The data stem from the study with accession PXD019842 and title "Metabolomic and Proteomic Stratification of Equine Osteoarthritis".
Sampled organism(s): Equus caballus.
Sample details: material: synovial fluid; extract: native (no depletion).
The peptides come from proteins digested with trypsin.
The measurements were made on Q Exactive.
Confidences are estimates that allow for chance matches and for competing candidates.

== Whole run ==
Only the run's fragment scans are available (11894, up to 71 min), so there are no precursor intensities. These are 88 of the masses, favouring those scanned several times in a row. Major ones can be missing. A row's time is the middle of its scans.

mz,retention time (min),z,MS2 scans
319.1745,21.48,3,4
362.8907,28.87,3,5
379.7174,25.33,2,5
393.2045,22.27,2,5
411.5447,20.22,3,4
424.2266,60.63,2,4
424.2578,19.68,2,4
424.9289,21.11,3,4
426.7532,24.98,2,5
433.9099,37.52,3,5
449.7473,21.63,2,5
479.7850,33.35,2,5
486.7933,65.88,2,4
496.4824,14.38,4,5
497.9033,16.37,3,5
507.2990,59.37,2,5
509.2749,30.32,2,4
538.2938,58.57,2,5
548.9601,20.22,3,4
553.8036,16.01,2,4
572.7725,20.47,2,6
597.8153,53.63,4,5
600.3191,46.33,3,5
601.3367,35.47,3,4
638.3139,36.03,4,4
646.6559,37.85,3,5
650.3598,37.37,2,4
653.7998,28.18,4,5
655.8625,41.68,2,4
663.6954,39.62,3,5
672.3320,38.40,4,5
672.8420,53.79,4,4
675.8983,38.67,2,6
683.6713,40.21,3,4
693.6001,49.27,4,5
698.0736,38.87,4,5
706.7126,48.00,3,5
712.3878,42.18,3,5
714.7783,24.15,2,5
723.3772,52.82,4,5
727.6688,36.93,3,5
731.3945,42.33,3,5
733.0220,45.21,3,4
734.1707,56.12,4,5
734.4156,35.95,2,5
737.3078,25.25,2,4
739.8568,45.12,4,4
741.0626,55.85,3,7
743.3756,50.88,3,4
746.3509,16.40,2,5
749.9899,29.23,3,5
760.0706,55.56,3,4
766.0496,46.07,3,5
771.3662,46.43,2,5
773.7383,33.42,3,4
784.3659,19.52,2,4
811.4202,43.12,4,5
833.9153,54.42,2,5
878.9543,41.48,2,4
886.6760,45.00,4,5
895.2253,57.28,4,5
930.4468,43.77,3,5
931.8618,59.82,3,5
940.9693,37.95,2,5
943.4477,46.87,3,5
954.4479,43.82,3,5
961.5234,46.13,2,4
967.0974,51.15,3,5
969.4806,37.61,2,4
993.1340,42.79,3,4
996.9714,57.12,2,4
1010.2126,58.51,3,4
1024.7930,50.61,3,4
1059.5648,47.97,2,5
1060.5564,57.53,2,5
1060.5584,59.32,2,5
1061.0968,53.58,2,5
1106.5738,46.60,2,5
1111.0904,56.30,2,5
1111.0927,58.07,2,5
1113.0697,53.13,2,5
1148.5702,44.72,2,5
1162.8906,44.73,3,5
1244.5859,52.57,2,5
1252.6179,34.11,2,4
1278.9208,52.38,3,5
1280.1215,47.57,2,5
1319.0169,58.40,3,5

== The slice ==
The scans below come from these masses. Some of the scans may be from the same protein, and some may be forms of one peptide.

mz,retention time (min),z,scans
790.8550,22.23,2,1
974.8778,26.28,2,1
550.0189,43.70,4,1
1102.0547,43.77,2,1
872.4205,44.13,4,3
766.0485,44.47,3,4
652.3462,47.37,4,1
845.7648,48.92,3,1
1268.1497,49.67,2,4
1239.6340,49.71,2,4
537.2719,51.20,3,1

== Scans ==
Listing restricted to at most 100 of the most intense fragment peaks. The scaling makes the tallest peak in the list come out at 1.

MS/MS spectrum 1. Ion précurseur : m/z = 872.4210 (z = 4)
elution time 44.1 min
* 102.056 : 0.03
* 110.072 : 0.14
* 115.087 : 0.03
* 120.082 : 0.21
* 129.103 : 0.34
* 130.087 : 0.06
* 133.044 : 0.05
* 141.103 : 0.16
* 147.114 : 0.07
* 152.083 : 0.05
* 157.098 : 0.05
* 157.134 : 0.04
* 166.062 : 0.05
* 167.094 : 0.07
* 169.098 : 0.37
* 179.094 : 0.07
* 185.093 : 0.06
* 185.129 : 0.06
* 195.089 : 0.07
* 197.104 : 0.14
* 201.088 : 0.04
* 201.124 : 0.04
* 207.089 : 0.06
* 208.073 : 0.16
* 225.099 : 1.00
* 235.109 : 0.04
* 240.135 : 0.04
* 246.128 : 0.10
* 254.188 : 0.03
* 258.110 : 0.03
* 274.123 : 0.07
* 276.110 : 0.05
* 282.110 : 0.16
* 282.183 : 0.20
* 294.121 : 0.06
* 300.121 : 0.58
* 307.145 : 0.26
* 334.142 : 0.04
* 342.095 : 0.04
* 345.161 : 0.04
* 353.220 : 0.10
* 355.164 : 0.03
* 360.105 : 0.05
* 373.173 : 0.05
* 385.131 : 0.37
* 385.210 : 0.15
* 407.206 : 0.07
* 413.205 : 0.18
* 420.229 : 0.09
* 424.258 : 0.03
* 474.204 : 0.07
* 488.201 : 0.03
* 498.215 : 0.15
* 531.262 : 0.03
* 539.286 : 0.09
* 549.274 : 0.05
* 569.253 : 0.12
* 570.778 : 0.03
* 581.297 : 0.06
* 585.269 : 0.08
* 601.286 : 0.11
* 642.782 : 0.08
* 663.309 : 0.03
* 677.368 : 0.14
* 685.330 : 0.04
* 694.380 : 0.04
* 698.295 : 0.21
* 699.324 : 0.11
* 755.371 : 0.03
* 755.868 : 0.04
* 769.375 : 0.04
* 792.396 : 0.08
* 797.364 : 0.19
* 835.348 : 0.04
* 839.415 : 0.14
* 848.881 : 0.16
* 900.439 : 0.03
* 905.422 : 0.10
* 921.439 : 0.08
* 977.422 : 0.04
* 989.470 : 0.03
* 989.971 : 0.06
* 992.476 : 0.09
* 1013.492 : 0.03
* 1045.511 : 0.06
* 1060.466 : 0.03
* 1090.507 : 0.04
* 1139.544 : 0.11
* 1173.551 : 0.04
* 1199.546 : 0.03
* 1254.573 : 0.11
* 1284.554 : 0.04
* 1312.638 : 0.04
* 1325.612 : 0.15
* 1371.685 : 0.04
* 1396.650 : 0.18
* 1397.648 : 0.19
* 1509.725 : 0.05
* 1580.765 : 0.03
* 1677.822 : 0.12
First choice: SHC[Carbamidomethyl]IAEVKEDDLPSDLPALAADFAEDKEIC[Carbamidomethyl]K [almost certain]
Fragment ions:
147.114	y1
307.145	y2
420.229	y3
549.274	y4
677.368	y5
792.396	y6
921.439	y7
992.476	y8
1139.544	y9
1254.573	y10
1325.612	y11
663.309	y11++
1396.650	y12
1509.725	y13
755.371	y13++
1580.765	y14
1677.822	y15
839.415	y15++
1045.511	y19++
225.099	b2
385.131	b3
498.215	b4
569.253	b5
698.295	b6
797.364	b7
585.269	b10++
1284.554	b11
642.782	b11++
1397.648	b12
699.324	b12++
848.881	b15++
905.422	b16++
989.470	b18++
129.103	y1-H2O
130.087	y1-NH3
531.262	y4-H2O
207.089	b2-H2O
197.104	a2
769.375	a7
141.103	PA-CO internal
157.098	PS-CO internal
157.134	IA-CO internal
169.098	PA internal
185.093	PS internal
185.129	IA internal
201.088	AE internal
246.128	C[Carbamidomethyl]I-CO internal
258.110	AAD internal
274.123	C[Carbamidomethyl]I internal
282.110	PSD-H2O internal
282.183	LPA internal
300.121	PSD internal
334.142	ADF internal
342.095	EDD-H2O internal
345.161	C[Carbamidomethyl]IA internal
353.220	PALA internal
355.164	KED-H2O internal
360.105	EDD internal
373.173	KED internal
413.205	DLPS internal
424.258	PALAA internal
474.204	C[Carbamidomethyl]IAE internal
488.201	KEDD internal
539.286	PALAAD internal
581.297	PSDLPA internal
102.056	E immonium
110.072	H immonium
120.082	F immonium
133.044	C(cam) immonium
755.868	y13++ iso1
989.971	b18++ iso1

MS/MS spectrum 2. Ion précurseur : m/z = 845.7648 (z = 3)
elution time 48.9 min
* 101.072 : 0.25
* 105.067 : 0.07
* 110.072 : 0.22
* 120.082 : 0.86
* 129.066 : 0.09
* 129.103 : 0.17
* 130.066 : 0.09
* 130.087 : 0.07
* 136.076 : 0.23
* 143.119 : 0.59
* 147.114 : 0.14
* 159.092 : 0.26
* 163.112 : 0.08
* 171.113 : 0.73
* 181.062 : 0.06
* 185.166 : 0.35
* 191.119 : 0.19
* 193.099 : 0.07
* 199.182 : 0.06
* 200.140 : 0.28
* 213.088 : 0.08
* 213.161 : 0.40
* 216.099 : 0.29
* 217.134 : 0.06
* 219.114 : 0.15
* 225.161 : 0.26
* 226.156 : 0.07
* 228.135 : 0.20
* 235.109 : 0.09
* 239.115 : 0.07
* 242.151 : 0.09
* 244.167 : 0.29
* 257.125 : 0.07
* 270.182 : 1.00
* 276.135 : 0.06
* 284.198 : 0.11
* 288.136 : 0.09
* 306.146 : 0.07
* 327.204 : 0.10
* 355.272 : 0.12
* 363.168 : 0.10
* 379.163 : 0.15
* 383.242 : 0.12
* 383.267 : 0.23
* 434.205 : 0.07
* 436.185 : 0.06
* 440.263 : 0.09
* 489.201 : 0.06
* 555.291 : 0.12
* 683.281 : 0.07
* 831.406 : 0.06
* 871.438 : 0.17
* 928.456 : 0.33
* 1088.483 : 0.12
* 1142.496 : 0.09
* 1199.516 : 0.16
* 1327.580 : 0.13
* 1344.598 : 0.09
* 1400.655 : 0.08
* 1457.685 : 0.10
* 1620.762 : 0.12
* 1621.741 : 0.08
First choice: GLVLVAFSQYLQQC[Carbamidomethyl]PFEDH[Carbamidomethyl]VK [about even] / GLVLVAFSQYLQQC[Carbamidomethyl]PFED[Carbamidomethyl]HVK [less likely]
The fragments leave the site open.
Fragment ions, taking the likeliest candidate:
147.114	y1
440.263	y3
555.291	y4
831.406	y6
928.456	y7
1088.483	y8
1344.598	y10
1457.685	y11
1620.762	y12
171.113	b2
270.182	b3
383.267	b4
129.103	y1-H2O
130.087	y1-NH3
1199.516	y9-NH3
1327.580	y10-NH3
143.119	a2
355.272	a4
185.166	LV-CO internal
191.119	AF-CO internal
213.161	LV internal
216.099	SQ internal
219.114	AF internal
235.109	FS internal
242.151	LQ internal
257.125	QQ internal
284.198	LVA internal
288.136	AFS-H2O internal
306.146	AFS internal
363.168	FSQ internal
379.163	SQY internal
434.205	AFSQ internal
489.201	PFED internal
683.281	PFEDH[Carbamidomethyl] internal
101.072	Q immonium
110.072	H immonium
120.082	F immonium
136.076	Y immonium

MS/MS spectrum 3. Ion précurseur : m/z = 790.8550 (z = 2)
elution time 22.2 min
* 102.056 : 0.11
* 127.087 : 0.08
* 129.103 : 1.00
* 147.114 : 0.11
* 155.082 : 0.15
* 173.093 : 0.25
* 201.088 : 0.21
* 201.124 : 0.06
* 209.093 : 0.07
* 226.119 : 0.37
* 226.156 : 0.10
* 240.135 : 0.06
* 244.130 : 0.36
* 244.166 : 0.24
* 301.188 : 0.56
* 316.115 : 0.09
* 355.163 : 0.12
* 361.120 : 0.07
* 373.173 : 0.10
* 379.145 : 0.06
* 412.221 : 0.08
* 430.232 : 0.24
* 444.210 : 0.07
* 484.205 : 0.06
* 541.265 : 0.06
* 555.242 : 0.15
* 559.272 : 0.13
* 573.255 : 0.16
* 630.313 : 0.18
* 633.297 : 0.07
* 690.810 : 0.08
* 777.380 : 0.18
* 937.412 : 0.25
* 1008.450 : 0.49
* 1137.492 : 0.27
First choice: AEDKEAC[Carbamidomethyl]FAEEGPK [almost certain]
Fragment ions:
147.114	y1
244.166	y2
301.188	y3
430.232	y4
559.272	y5
630.313	y6
777.380	y7
937.412	y8
1008.450	y9
1137.492	y10
633.297	y11++
690.810	y12++
201.088	b2
316.115	b3
444.210	b4
573.255	b5
129.103	y1-H2O
226.156	y2-H2O
412.221	y4-H2O
541.265	y5-H2O
555.242	b5-H2O
173.093	a2
127.087	GP-CO internal
155.082	GP internal
244.130	DK internal
355.163	EDK-H2O internal
361.120	EAC[Carbamidomethyl] internal
373.173	EDK internal
379.145	AC[Carbamidomethyl]F internal
102.056	E immonium

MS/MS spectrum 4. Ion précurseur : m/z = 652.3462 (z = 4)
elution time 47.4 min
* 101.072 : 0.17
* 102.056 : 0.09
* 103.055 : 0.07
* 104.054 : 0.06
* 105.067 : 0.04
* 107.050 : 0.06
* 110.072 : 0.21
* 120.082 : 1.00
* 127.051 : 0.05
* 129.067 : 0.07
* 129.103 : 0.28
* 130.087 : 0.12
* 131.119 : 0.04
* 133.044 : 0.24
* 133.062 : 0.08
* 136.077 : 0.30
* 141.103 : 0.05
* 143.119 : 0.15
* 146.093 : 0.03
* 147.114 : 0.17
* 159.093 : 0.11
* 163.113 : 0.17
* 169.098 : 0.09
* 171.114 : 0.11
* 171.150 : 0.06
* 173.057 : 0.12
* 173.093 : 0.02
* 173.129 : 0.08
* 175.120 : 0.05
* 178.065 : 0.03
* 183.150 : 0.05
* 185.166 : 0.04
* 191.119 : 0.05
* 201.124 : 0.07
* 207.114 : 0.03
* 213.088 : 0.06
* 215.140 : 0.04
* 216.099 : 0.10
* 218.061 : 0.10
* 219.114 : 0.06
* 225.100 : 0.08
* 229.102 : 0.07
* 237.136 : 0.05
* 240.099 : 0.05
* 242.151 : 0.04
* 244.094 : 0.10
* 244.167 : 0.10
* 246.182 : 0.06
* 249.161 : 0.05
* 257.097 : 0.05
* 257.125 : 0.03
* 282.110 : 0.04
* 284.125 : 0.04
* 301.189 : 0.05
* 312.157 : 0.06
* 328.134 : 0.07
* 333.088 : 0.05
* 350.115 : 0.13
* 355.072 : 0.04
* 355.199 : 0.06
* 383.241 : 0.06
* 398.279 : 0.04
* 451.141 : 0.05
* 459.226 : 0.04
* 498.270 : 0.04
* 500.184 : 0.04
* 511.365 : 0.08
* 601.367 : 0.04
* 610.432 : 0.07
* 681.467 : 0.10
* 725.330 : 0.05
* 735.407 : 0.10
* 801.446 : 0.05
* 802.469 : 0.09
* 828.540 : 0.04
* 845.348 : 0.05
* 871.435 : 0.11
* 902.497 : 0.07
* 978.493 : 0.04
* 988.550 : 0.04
First choice: KGLVLVAFSQYLQQC[Carbamidomethyl]PFEDHVK [highly likely]
Fragment ions:
147.114	y1
246.182	y2
383.241	y3
498.270	y4
871.435	y7
398.279	b4
511.365	b5
610.432	b6
681.467	b7
828.540	b8
129.103	y1-H2O
130.087	y1-NH3
169.098	b2-NH3
141.103	b3-H2O++
725.330	PFEDHV internal
101.072	Q immonium
102.056	E immonium
110.072	H immonium
120.082	F immonium
133.044	C(cam) immonium
136.077	Y immonium

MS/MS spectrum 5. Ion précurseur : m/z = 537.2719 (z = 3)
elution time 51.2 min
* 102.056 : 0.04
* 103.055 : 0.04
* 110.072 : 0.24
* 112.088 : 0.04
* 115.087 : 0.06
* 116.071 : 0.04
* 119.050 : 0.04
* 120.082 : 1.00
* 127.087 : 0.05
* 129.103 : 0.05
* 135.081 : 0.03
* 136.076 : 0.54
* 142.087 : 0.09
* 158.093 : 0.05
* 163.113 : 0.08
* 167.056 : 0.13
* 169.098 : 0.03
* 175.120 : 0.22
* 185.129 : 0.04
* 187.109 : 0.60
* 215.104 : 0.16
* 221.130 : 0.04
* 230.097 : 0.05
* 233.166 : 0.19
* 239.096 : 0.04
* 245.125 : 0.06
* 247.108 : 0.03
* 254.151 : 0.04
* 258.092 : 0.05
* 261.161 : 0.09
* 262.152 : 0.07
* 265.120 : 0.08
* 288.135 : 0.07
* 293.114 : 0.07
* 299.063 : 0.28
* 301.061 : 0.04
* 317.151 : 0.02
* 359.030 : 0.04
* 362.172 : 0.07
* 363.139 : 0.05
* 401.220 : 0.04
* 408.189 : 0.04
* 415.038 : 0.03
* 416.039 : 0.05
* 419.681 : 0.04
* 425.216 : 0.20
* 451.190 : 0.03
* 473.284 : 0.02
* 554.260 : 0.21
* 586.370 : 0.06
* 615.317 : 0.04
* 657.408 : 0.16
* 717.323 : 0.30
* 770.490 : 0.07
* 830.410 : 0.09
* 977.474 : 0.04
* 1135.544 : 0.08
First choice: DVFLGTFLYEYSR [almost certain]
Fragment ions:
175.120	y1
262.152	y2
425.216	y3
554.260	y4
717.323	y5
830.410	y6
977.474	y7
1135.544	y9
215.104	b2
362.172	b3
158.093	y1-NH3
245.125	y2-NH3
408.189	y3-NH3
615.317	b6-H2O
187.109	a2
233.166	FL-CO internal
261.161	FL internal
265.120	YE-CO internal
293.114	YE internal
102.056	E immonium
112.088	R-NH3 immonium
120.082	F immonium
136.076	Y immonium

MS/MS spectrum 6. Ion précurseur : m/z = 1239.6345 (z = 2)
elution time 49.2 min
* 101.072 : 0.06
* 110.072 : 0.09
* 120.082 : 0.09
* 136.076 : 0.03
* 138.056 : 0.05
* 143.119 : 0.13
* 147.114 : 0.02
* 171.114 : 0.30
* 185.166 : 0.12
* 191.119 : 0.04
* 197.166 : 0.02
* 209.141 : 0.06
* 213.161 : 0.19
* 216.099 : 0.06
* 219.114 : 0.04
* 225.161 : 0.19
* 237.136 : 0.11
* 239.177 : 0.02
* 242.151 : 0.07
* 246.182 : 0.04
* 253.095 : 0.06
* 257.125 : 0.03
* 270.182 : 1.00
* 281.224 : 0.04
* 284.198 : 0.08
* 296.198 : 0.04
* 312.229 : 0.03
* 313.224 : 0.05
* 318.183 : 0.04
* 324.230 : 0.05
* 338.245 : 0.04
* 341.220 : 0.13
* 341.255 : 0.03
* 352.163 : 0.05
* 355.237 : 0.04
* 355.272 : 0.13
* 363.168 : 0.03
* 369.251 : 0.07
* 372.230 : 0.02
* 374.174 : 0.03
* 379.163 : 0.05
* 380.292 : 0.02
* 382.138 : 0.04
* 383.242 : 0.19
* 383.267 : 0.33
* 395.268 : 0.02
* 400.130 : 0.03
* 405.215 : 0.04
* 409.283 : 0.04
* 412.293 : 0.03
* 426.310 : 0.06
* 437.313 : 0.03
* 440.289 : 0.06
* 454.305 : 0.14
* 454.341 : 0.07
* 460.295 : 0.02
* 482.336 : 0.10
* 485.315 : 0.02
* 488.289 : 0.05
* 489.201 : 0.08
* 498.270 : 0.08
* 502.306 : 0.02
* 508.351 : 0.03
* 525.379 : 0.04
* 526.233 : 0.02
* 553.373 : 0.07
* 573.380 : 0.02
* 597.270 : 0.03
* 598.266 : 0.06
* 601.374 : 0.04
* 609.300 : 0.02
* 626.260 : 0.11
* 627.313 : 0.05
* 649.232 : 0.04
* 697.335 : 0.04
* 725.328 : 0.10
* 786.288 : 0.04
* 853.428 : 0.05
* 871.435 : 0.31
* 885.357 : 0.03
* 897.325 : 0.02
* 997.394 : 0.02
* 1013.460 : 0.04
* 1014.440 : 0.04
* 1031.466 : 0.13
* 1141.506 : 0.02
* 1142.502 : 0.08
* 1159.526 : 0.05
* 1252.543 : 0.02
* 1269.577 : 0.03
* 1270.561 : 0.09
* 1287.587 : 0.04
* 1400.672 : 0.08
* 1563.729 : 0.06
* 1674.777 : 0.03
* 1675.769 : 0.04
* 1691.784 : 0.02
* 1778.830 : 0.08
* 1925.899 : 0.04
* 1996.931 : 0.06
Against scan 4, the neutral mass is about 128.10 Da lighter. Recurring here: scan 4's y1, y2, y3, y4 and y7. Shifted by that mass: that scan's b4 to 270.182 (b3 here), b5 to 383.267 (b4 here), b6 to 482.336 (b5 here), b7 to 553.373 (b6 here).
First choice: GLVLVAFSQYLQQC[Carbamidomethyl]PFEDHVK [almost certain]
Fragment ions:
147.114	y1
246.182	y2
383.242	y3
498.270	y4
627.313	y5
871.435	y7
1031.466	y8
1159.526	y9
1287.587	y10
1400.672	y11
1563.729	y12
1691.784	y13
1778.830	y14
1925.899	y15
1996.931	y16
171.114	b2
270.182	b3
383.267	b4
482.336	b5
553.373	b6
609.300	y5-H2O
853.428	y7-H2O
1013.460	y8-H2O
1014.440	y8-NH3
1141.506	y9-H2O
1142.502	y9-NH3
1269.577	y10-H2O
1270.561	y10-NH3
1674.777	y13-NH3
143.119	a2
355.272	a4
454.341	a5
525.379	a6
185.166	LV-CO internal
191.119	AF-CO internal
209.141	HV-CO internal
213.161	LV internal
216.099	SQ internal
219.114	AF internal
237.136	HV internal
242.151	LQ internal
253.095	DH internal
257.125	QQ internal
284.198	LVA internal
312.229	VLV internal
318.183	VAF internal
352.163	DHV internal
363.168	FSQ internal
374.174	PFE internal
379.163	SQY internal
382.138	EDH internal
405.215	QYL internal
489.201	PFED internal
526.233	FSQY internal
626.260	PFEDH internal
725.328	PFEDHV internal
101.072	Q immonium
110.072	H immonium
120.082	F immonium
136.076	Y immonium
1675.769	y13-NH3 iso1

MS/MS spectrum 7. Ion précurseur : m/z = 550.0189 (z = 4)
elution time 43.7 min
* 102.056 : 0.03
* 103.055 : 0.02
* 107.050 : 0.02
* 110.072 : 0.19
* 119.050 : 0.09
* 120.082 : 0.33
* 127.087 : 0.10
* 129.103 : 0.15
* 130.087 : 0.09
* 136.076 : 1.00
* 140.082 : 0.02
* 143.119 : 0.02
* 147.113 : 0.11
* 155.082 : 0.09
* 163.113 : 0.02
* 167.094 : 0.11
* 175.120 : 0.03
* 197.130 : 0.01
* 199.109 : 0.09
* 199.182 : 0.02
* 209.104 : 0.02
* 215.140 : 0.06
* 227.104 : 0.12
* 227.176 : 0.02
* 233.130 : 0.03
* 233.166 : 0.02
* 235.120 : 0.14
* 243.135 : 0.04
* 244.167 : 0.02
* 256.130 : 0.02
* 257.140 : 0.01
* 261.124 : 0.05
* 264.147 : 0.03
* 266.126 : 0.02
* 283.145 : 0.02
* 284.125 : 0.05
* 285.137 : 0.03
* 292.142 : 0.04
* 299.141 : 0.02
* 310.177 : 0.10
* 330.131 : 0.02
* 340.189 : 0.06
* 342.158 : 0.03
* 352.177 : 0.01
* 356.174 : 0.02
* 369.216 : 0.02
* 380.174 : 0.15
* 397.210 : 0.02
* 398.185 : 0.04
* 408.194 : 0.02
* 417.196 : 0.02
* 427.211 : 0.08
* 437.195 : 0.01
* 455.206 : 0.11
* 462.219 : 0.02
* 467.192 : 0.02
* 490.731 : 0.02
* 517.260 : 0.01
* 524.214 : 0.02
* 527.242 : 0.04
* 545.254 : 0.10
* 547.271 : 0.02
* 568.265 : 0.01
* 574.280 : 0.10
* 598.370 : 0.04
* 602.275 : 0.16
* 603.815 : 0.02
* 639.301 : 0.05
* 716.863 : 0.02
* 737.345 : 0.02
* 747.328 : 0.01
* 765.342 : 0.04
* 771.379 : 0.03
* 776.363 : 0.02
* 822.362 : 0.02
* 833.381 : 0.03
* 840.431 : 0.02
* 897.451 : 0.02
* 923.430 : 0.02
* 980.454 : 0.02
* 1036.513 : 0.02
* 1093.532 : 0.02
First choice: HPYFYGPELLFH[Carbamidomethyl]AEEYK [highly likely]
Fragment ions:
147.113	y1
310.177	y2
568.265	y4
639.301	y5
833.381	y6
417.196	y6++
980.454	y7
490.731	y7++
1093.532	y8
547.271	y8++
603.815	y9++
716.863	y11++
235.120	b2
398.185	b3
545.254	b4
765.342	b6
129.103	y1-H2O
130.087	y1-NH3
408.194	y6-H2O++
380.174	b3-H2O
527.242	b4-H2O
747.328	b6-H2O
517.260	a4
737.345	a6
127.087	GP-CO internal
155.082	GP internal
199.109	PE-CO internal
199.182	LL-CO internal
215.140	EL-CO internal
227.104	PE internal
227.176	LL internal
233.130	PY-CO internal
243.135	EL internal
261.124	PY internal
266.126	H[Carbamidomethyl]A internal
284.125	GPE internal
330.131	AEE internal
340.189	PEL internal
342.158	FH[Carbamidomethyl] internal
397.210	GPEL internal
524.214	H[Carbamidomethyl]AEE internal
102.056	E immonium
110.072	H immonium
120.082	F immonium
136.076	Y immonium

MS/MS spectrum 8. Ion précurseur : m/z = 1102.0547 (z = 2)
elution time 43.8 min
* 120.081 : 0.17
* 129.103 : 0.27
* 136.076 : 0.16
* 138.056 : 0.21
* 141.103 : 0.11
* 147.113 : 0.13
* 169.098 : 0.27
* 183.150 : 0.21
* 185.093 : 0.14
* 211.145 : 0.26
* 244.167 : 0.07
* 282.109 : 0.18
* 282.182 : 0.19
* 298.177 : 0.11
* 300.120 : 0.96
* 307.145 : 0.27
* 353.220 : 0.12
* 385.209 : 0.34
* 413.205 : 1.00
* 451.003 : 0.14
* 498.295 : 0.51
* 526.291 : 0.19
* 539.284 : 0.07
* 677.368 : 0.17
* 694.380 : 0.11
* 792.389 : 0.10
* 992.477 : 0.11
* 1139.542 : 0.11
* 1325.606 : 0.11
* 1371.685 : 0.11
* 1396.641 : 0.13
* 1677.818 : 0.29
Against scan 1, the neutral mass is about 1283.56 Da lighter. Recurring here: that scan's y2, y5, y6, y8, y9, y11, y12 and y15.
First choice: LPSDLPALAADFAEDKEIC[Carbamidomethyl]K [almost certain]
Fragment ions:
147.113	y1
307.145	y2
677.368	y5
792.389	y6
992.477	y8
1139.542	y9
1325.606	y11
1396.641	y12
1677.818	y15
211.145	b2
298.177	b3
413.205	b4
526.291	b5
694.380	b7
129.103	y1-H2O
183.150	a2
385.209	a4
498.295	a5
141.103	PA-CO internal
169.098	PA internal
185.093	PS internal
282.109	PSD-H2O internal
282.182	LPA internal
300.120	PSD internal
353.220	PALA internal
539.284	PALAAD internal
120.081	F immonium

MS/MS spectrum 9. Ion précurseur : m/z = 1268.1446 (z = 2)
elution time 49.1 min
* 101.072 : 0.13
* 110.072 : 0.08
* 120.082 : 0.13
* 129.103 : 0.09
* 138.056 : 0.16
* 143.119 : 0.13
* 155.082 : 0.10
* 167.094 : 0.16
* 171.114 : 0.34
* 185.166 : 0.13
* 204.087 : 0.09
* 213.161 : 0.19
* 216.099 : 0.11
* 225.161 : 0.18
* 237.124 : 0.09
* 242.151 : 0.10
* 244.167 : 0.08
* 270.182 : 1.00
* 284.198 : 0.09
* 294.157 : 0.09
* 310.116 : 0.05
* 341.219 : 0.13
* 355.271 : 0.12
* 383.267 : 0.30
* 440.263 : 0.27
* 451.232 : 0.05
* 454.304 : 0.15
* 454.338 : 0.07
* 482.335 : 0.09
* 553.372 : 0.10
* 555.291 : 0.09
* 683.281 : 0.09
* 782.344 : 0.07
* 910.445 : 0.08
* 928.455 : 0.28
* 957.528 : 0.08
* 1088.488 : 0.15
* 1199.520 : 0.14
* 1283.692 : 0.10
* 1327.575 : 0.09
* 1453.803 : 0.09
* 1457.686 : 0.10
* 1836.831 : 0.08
Relative to scan 6, this peptide measures about 57.02 Da heavier. Shared peaks include scan 6's b2, b3, b4, b5 and b6. Shifted by that mass: that scan's y3 to 440.263, y4 to 555.291, y7 to 928.455, y8 to 1088.488, y11 to 1457.686.
First choice: GLVLVAFSQYLQQC[Carbamidomethyl]PFEDH[Carbamidomethyl]VK [more likely than not]
Fragment ions:
440.263	y3
555.291	y4
928.455	y7
1088.488	y8
1457.686	y11
171.114	b2
270.182	b3
383.267	b4
482.335	b5
553.372	b6
129.103	y1-H2O
910.445	y7-H2O
1199.520	y9-NH3
1327.575	y10-NH3
143.119	a2
355.271	a4
454.338	a5
185.166	LV-CO internal
213.161	LV internal
216.099	SQ internal
242.151	LQ internal
284.198	LVA internal
294.157	H[Carbamidomethyl]V internal
310.116	DH[Carbamidomethyl] internal
683.281	PFEDH[Carbamidomethyl] internal
782.344	PFEDH[Carbamidomethyl]V internal
101.072	Q immonium
110.072	H immonium
120.082	F immonium

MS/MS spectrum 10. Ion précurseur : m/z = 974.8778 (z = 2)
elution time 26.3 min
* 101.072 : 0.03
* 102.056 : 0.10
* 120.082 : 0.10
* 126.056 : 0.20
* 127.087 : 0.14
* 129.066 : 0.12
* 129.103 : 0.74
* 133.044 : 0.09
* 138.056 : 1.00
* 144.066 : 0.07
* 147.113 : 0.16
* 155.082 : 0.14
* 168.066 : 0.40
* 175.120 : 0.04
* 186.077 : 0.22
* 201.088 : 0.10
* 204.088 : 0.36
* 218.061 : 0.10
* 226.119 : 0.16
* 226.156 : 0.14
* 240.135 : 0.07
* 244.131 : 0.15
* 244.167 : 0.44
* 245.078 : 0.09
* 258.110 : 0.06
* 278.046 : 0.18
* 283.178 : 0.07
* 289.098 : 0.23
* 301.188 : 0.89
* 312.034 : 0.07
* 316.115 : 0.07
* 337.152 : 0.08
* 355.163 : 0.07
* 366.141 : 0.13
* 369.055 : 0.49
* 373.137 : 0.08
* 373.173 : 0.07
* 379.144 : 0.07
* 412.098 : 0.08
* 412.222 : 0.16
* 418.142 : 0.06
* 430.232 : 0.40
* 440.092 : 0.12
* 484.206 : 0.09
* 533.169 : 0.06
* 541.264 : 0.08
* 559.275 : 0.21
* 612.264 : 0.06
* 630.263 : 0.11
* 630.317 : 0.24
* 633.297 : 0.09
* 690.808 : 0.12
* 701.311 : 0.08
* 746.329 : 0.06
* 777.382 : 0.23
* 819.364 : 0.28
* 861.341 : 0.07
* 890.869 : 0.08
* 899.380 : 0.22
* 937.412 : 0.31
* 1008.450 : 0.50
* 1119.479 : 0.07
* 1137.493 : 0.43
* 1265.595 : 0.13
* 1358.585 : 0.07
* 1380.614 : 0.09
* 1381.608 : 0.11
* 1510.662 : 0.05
Compared with scan 3, this peptide measures about 368.05 Da heavier. Shared peaks include scan 3's y5, y6, y7, y8, y9, y10, y11++ and y12++.
First choice: C[Trioxidation]C[Carbamidomethyl]GAEDKEAC[Carbamidomethyl]FAEEGPK [highly likely]
Fragment ions:
147.113	y1
244.167	y2
301.188	y3
430.232	y4
559.275	y5
630.317	y6
777.382	y7
937.412	y8
1008.450	y9
1137.493	y10
1265.595	y11
633.297	y11++
1380.614	y12
690.808	y12++
819.364	y15++
899.380	y16++
312.034	b2
369.055	b3
440.092	b4
129.103	y1-H2O
226.156	y2-H2O
283.178	y3-H2O
412.222	y4-H2O
541.264	y5-H2O
1119.479	y10-H2O
746.329	y13-H2O++
890.869	y16-NH3++
412.098	a4
101.072	GA-CO internal
127.087	GP-CO internal
129.066	GA internal
155.082	GP internal
201.088	AE internal
218.061	C[Carbamidomethyl]G internal
244.131	DK internal
245.078	ED internal
258.110	GAE internal
289.098	C[Carbamidomethyl]GA internal
316.115	AED internal
355.163	EDK-H2O internal
373.137	GAED internal
373.173	EDK internal
379.144	AC[Carbamidomethyl]F internal
418.142	C[Carbamidomethyl]GAE internal
102.056	E immonium
120.082	F immonium
133.044	C(cam) immonium
1381.608	y12 iso1

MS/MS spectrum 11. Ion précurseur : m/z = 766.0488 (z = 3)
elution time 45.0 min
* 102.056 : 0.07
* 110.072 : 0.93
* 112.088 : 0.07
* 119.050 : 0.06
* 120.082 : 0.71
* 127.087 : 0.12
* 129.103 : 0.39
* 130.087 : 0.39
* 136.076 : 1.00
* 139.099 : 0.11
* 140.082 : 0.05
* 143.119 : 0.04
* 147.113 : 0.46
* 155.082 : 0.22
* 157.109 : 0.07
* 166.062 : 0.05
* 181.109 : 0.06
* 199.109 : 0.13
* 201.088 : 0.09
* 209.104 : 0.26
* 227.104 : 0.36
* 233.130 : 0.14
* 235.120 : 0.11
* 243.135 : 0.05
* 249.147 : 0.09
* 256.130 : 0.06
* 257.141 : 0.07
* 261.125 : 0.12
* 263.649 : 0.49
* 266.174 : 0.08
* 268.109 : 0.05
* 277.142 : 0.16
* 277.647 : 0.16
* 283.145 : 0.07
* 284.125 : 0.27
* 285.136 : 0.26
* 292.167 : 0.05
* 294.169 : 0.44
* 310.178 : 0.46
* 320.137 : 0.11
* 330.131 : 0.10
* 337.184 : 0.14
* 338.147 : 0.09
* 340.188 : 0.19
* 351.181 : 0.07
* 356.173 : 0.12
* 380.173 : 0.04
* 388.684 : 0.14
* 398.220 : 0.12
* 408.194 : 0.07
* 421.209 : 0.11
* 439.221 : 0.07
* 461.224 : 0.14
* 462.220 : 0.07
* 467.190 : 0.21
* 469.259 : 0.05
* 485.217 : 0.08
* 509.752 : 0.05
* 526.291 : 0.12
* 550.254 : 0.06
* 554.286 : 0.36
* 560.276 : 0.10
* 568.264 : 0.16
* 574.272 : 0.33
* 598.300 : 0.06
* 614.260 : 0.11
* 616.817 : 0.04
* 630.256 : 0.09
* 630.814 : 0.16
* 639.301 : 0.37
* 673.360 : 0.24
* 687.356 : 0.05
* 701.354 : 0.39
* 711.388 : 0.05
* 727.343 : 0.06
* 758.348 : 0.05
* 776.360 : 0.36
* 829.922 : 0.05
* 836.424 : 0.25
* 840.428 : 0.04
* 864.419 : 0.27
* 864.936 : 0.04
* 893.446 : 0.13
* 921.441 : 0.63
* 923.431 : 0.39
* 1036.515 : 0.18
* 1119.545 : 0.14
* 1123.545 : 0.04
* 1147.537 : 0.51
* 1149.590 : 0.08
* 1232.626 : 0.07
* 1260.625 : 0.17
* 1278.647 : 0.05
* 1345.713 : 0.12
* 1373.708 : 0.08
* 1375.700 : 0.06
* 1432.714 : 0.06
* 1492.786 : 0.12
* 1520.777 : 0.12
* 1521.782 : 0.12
Against scan 7, this peptide measures about 99.08 Da heavier. Recurring here: that scan's y1, y2, y4 and y5. Shifted by that mass: scan 7's b6 to 864.419.
First choice: RHPYFYGPELLFHAEEYK [almost certain]
Fragment ions:
147.113	y1
310.178	y2
439.221	y3
568.264	y4
639.301	y5
776.360	y6
388.684	y6++
923.431	y7
462.220	y7++
1036.515	y8
1149.590	y9
1278.647	y10
1375.700	y11
1432.714	y12
294.169	b2
554.286	b4
277.647	b4++
701.354	b5
351.181	b5++
864.419	b6
921.441	b7
461.224	b7++
509.752	b8++
1147.537	b9
574.272	b9++
1260.625	b10
630.814	b10++
1373.708	b11
687.356	b11++
1520.777	b12
864.936	b14++
129.103	y1-H2O
130.087	y1-NH3
292.167	y2-H2O
421.209	y3-H2O
550.254	y4-H2O
758.348	y6-H2O
380.173	y6-NH3++
277.142	b2-NH3
266.174	a2
526.291	a4
673.360	a5
836.424	a6
893.446	a7
1119.545	a9
1232.626	a10
1345.713	a11
1492.786	a12
127.087	GP-CO internal
155.082	GP internal
181.109	HA-CO internal
199.109	PE-CO internal
201.088	AE internal
209.104	HA internal
227.104	PE internal
233.130	PY-CO internal
235.120	HP internal
243.135	EL internal
257.141	FH-CO internal
261.125	PY internal
284.125	GPE internal
285.136	FH internal
320.137	HAE-H2O internal
330.131	AEE internal
338.147	HAE internal
340.188	PEL internal
356.173	FHA internal
398.220	LFH internal
408.194	PYF internal
467.190	HAEE internal
469.259	LFHA internal
485.217	FHAE internal
102.056	E immonium
110.072	H immonium
112.088	R-NH3 immonium
120.082	F immonium
136.076	Y immonium
1521.782	b12 iso1

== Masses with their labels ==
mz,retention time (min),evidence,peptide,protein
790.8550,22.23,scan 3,AEDKEAC[Carbamidomethyl]FAEEGPK,a variant or close relative of ALB
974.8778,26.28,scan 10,C[Trioxidation]C[Carbamidomethyl]GAEDKEAC[Carbamidomethyl]FAEEGPK,a variant or close relative of ALB
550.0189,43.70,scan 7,HPYFYGPELLFH[Carbamidomethyl]AEEYK,ALB
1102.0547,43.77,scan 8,LPSDLPALAADFAEDKEIC[Carbamidomethyl]K,ALB
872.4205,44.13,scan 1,SHC[Carbamidomethyl]IAEVKEDDLPSDLPALAADFAEDKEIC[Carbamidomethyl]K,ALB
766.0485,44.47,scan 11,RHPYFYGPELLFHAEEYK,ALB
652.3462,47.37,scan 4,KGLVLVAFSQYLQQC[Carbamidomethyl]PFEDHVK,ALB
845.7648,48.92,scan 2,GLVLVAFSQYLQQC[Carbamidomethyl]PFEDH[Carbamidomethyl]VK (uncertain),"ALB, if the peptide is right"
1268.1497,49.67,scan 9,GLVLVAFSQYLQQC[Carbamidomethyl]PFEDH[Carbamidomethyl]VK (uncertain),"ALB, if the peptide is right"
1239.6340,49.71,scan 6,GLVLVAFSQYLQQC[Carbamidomethyl]PFEDHVK,ALB
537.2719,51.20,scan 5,DVFLGTFLYEYSR,ALB

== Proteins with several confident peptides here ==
- Scans 1, 3, 4, 5, 6, 7, 8, 10 and 11: 9 peptides of Albumin (ALB, P35747) or of its close relatives. Scans 2 and 9 may belong here too.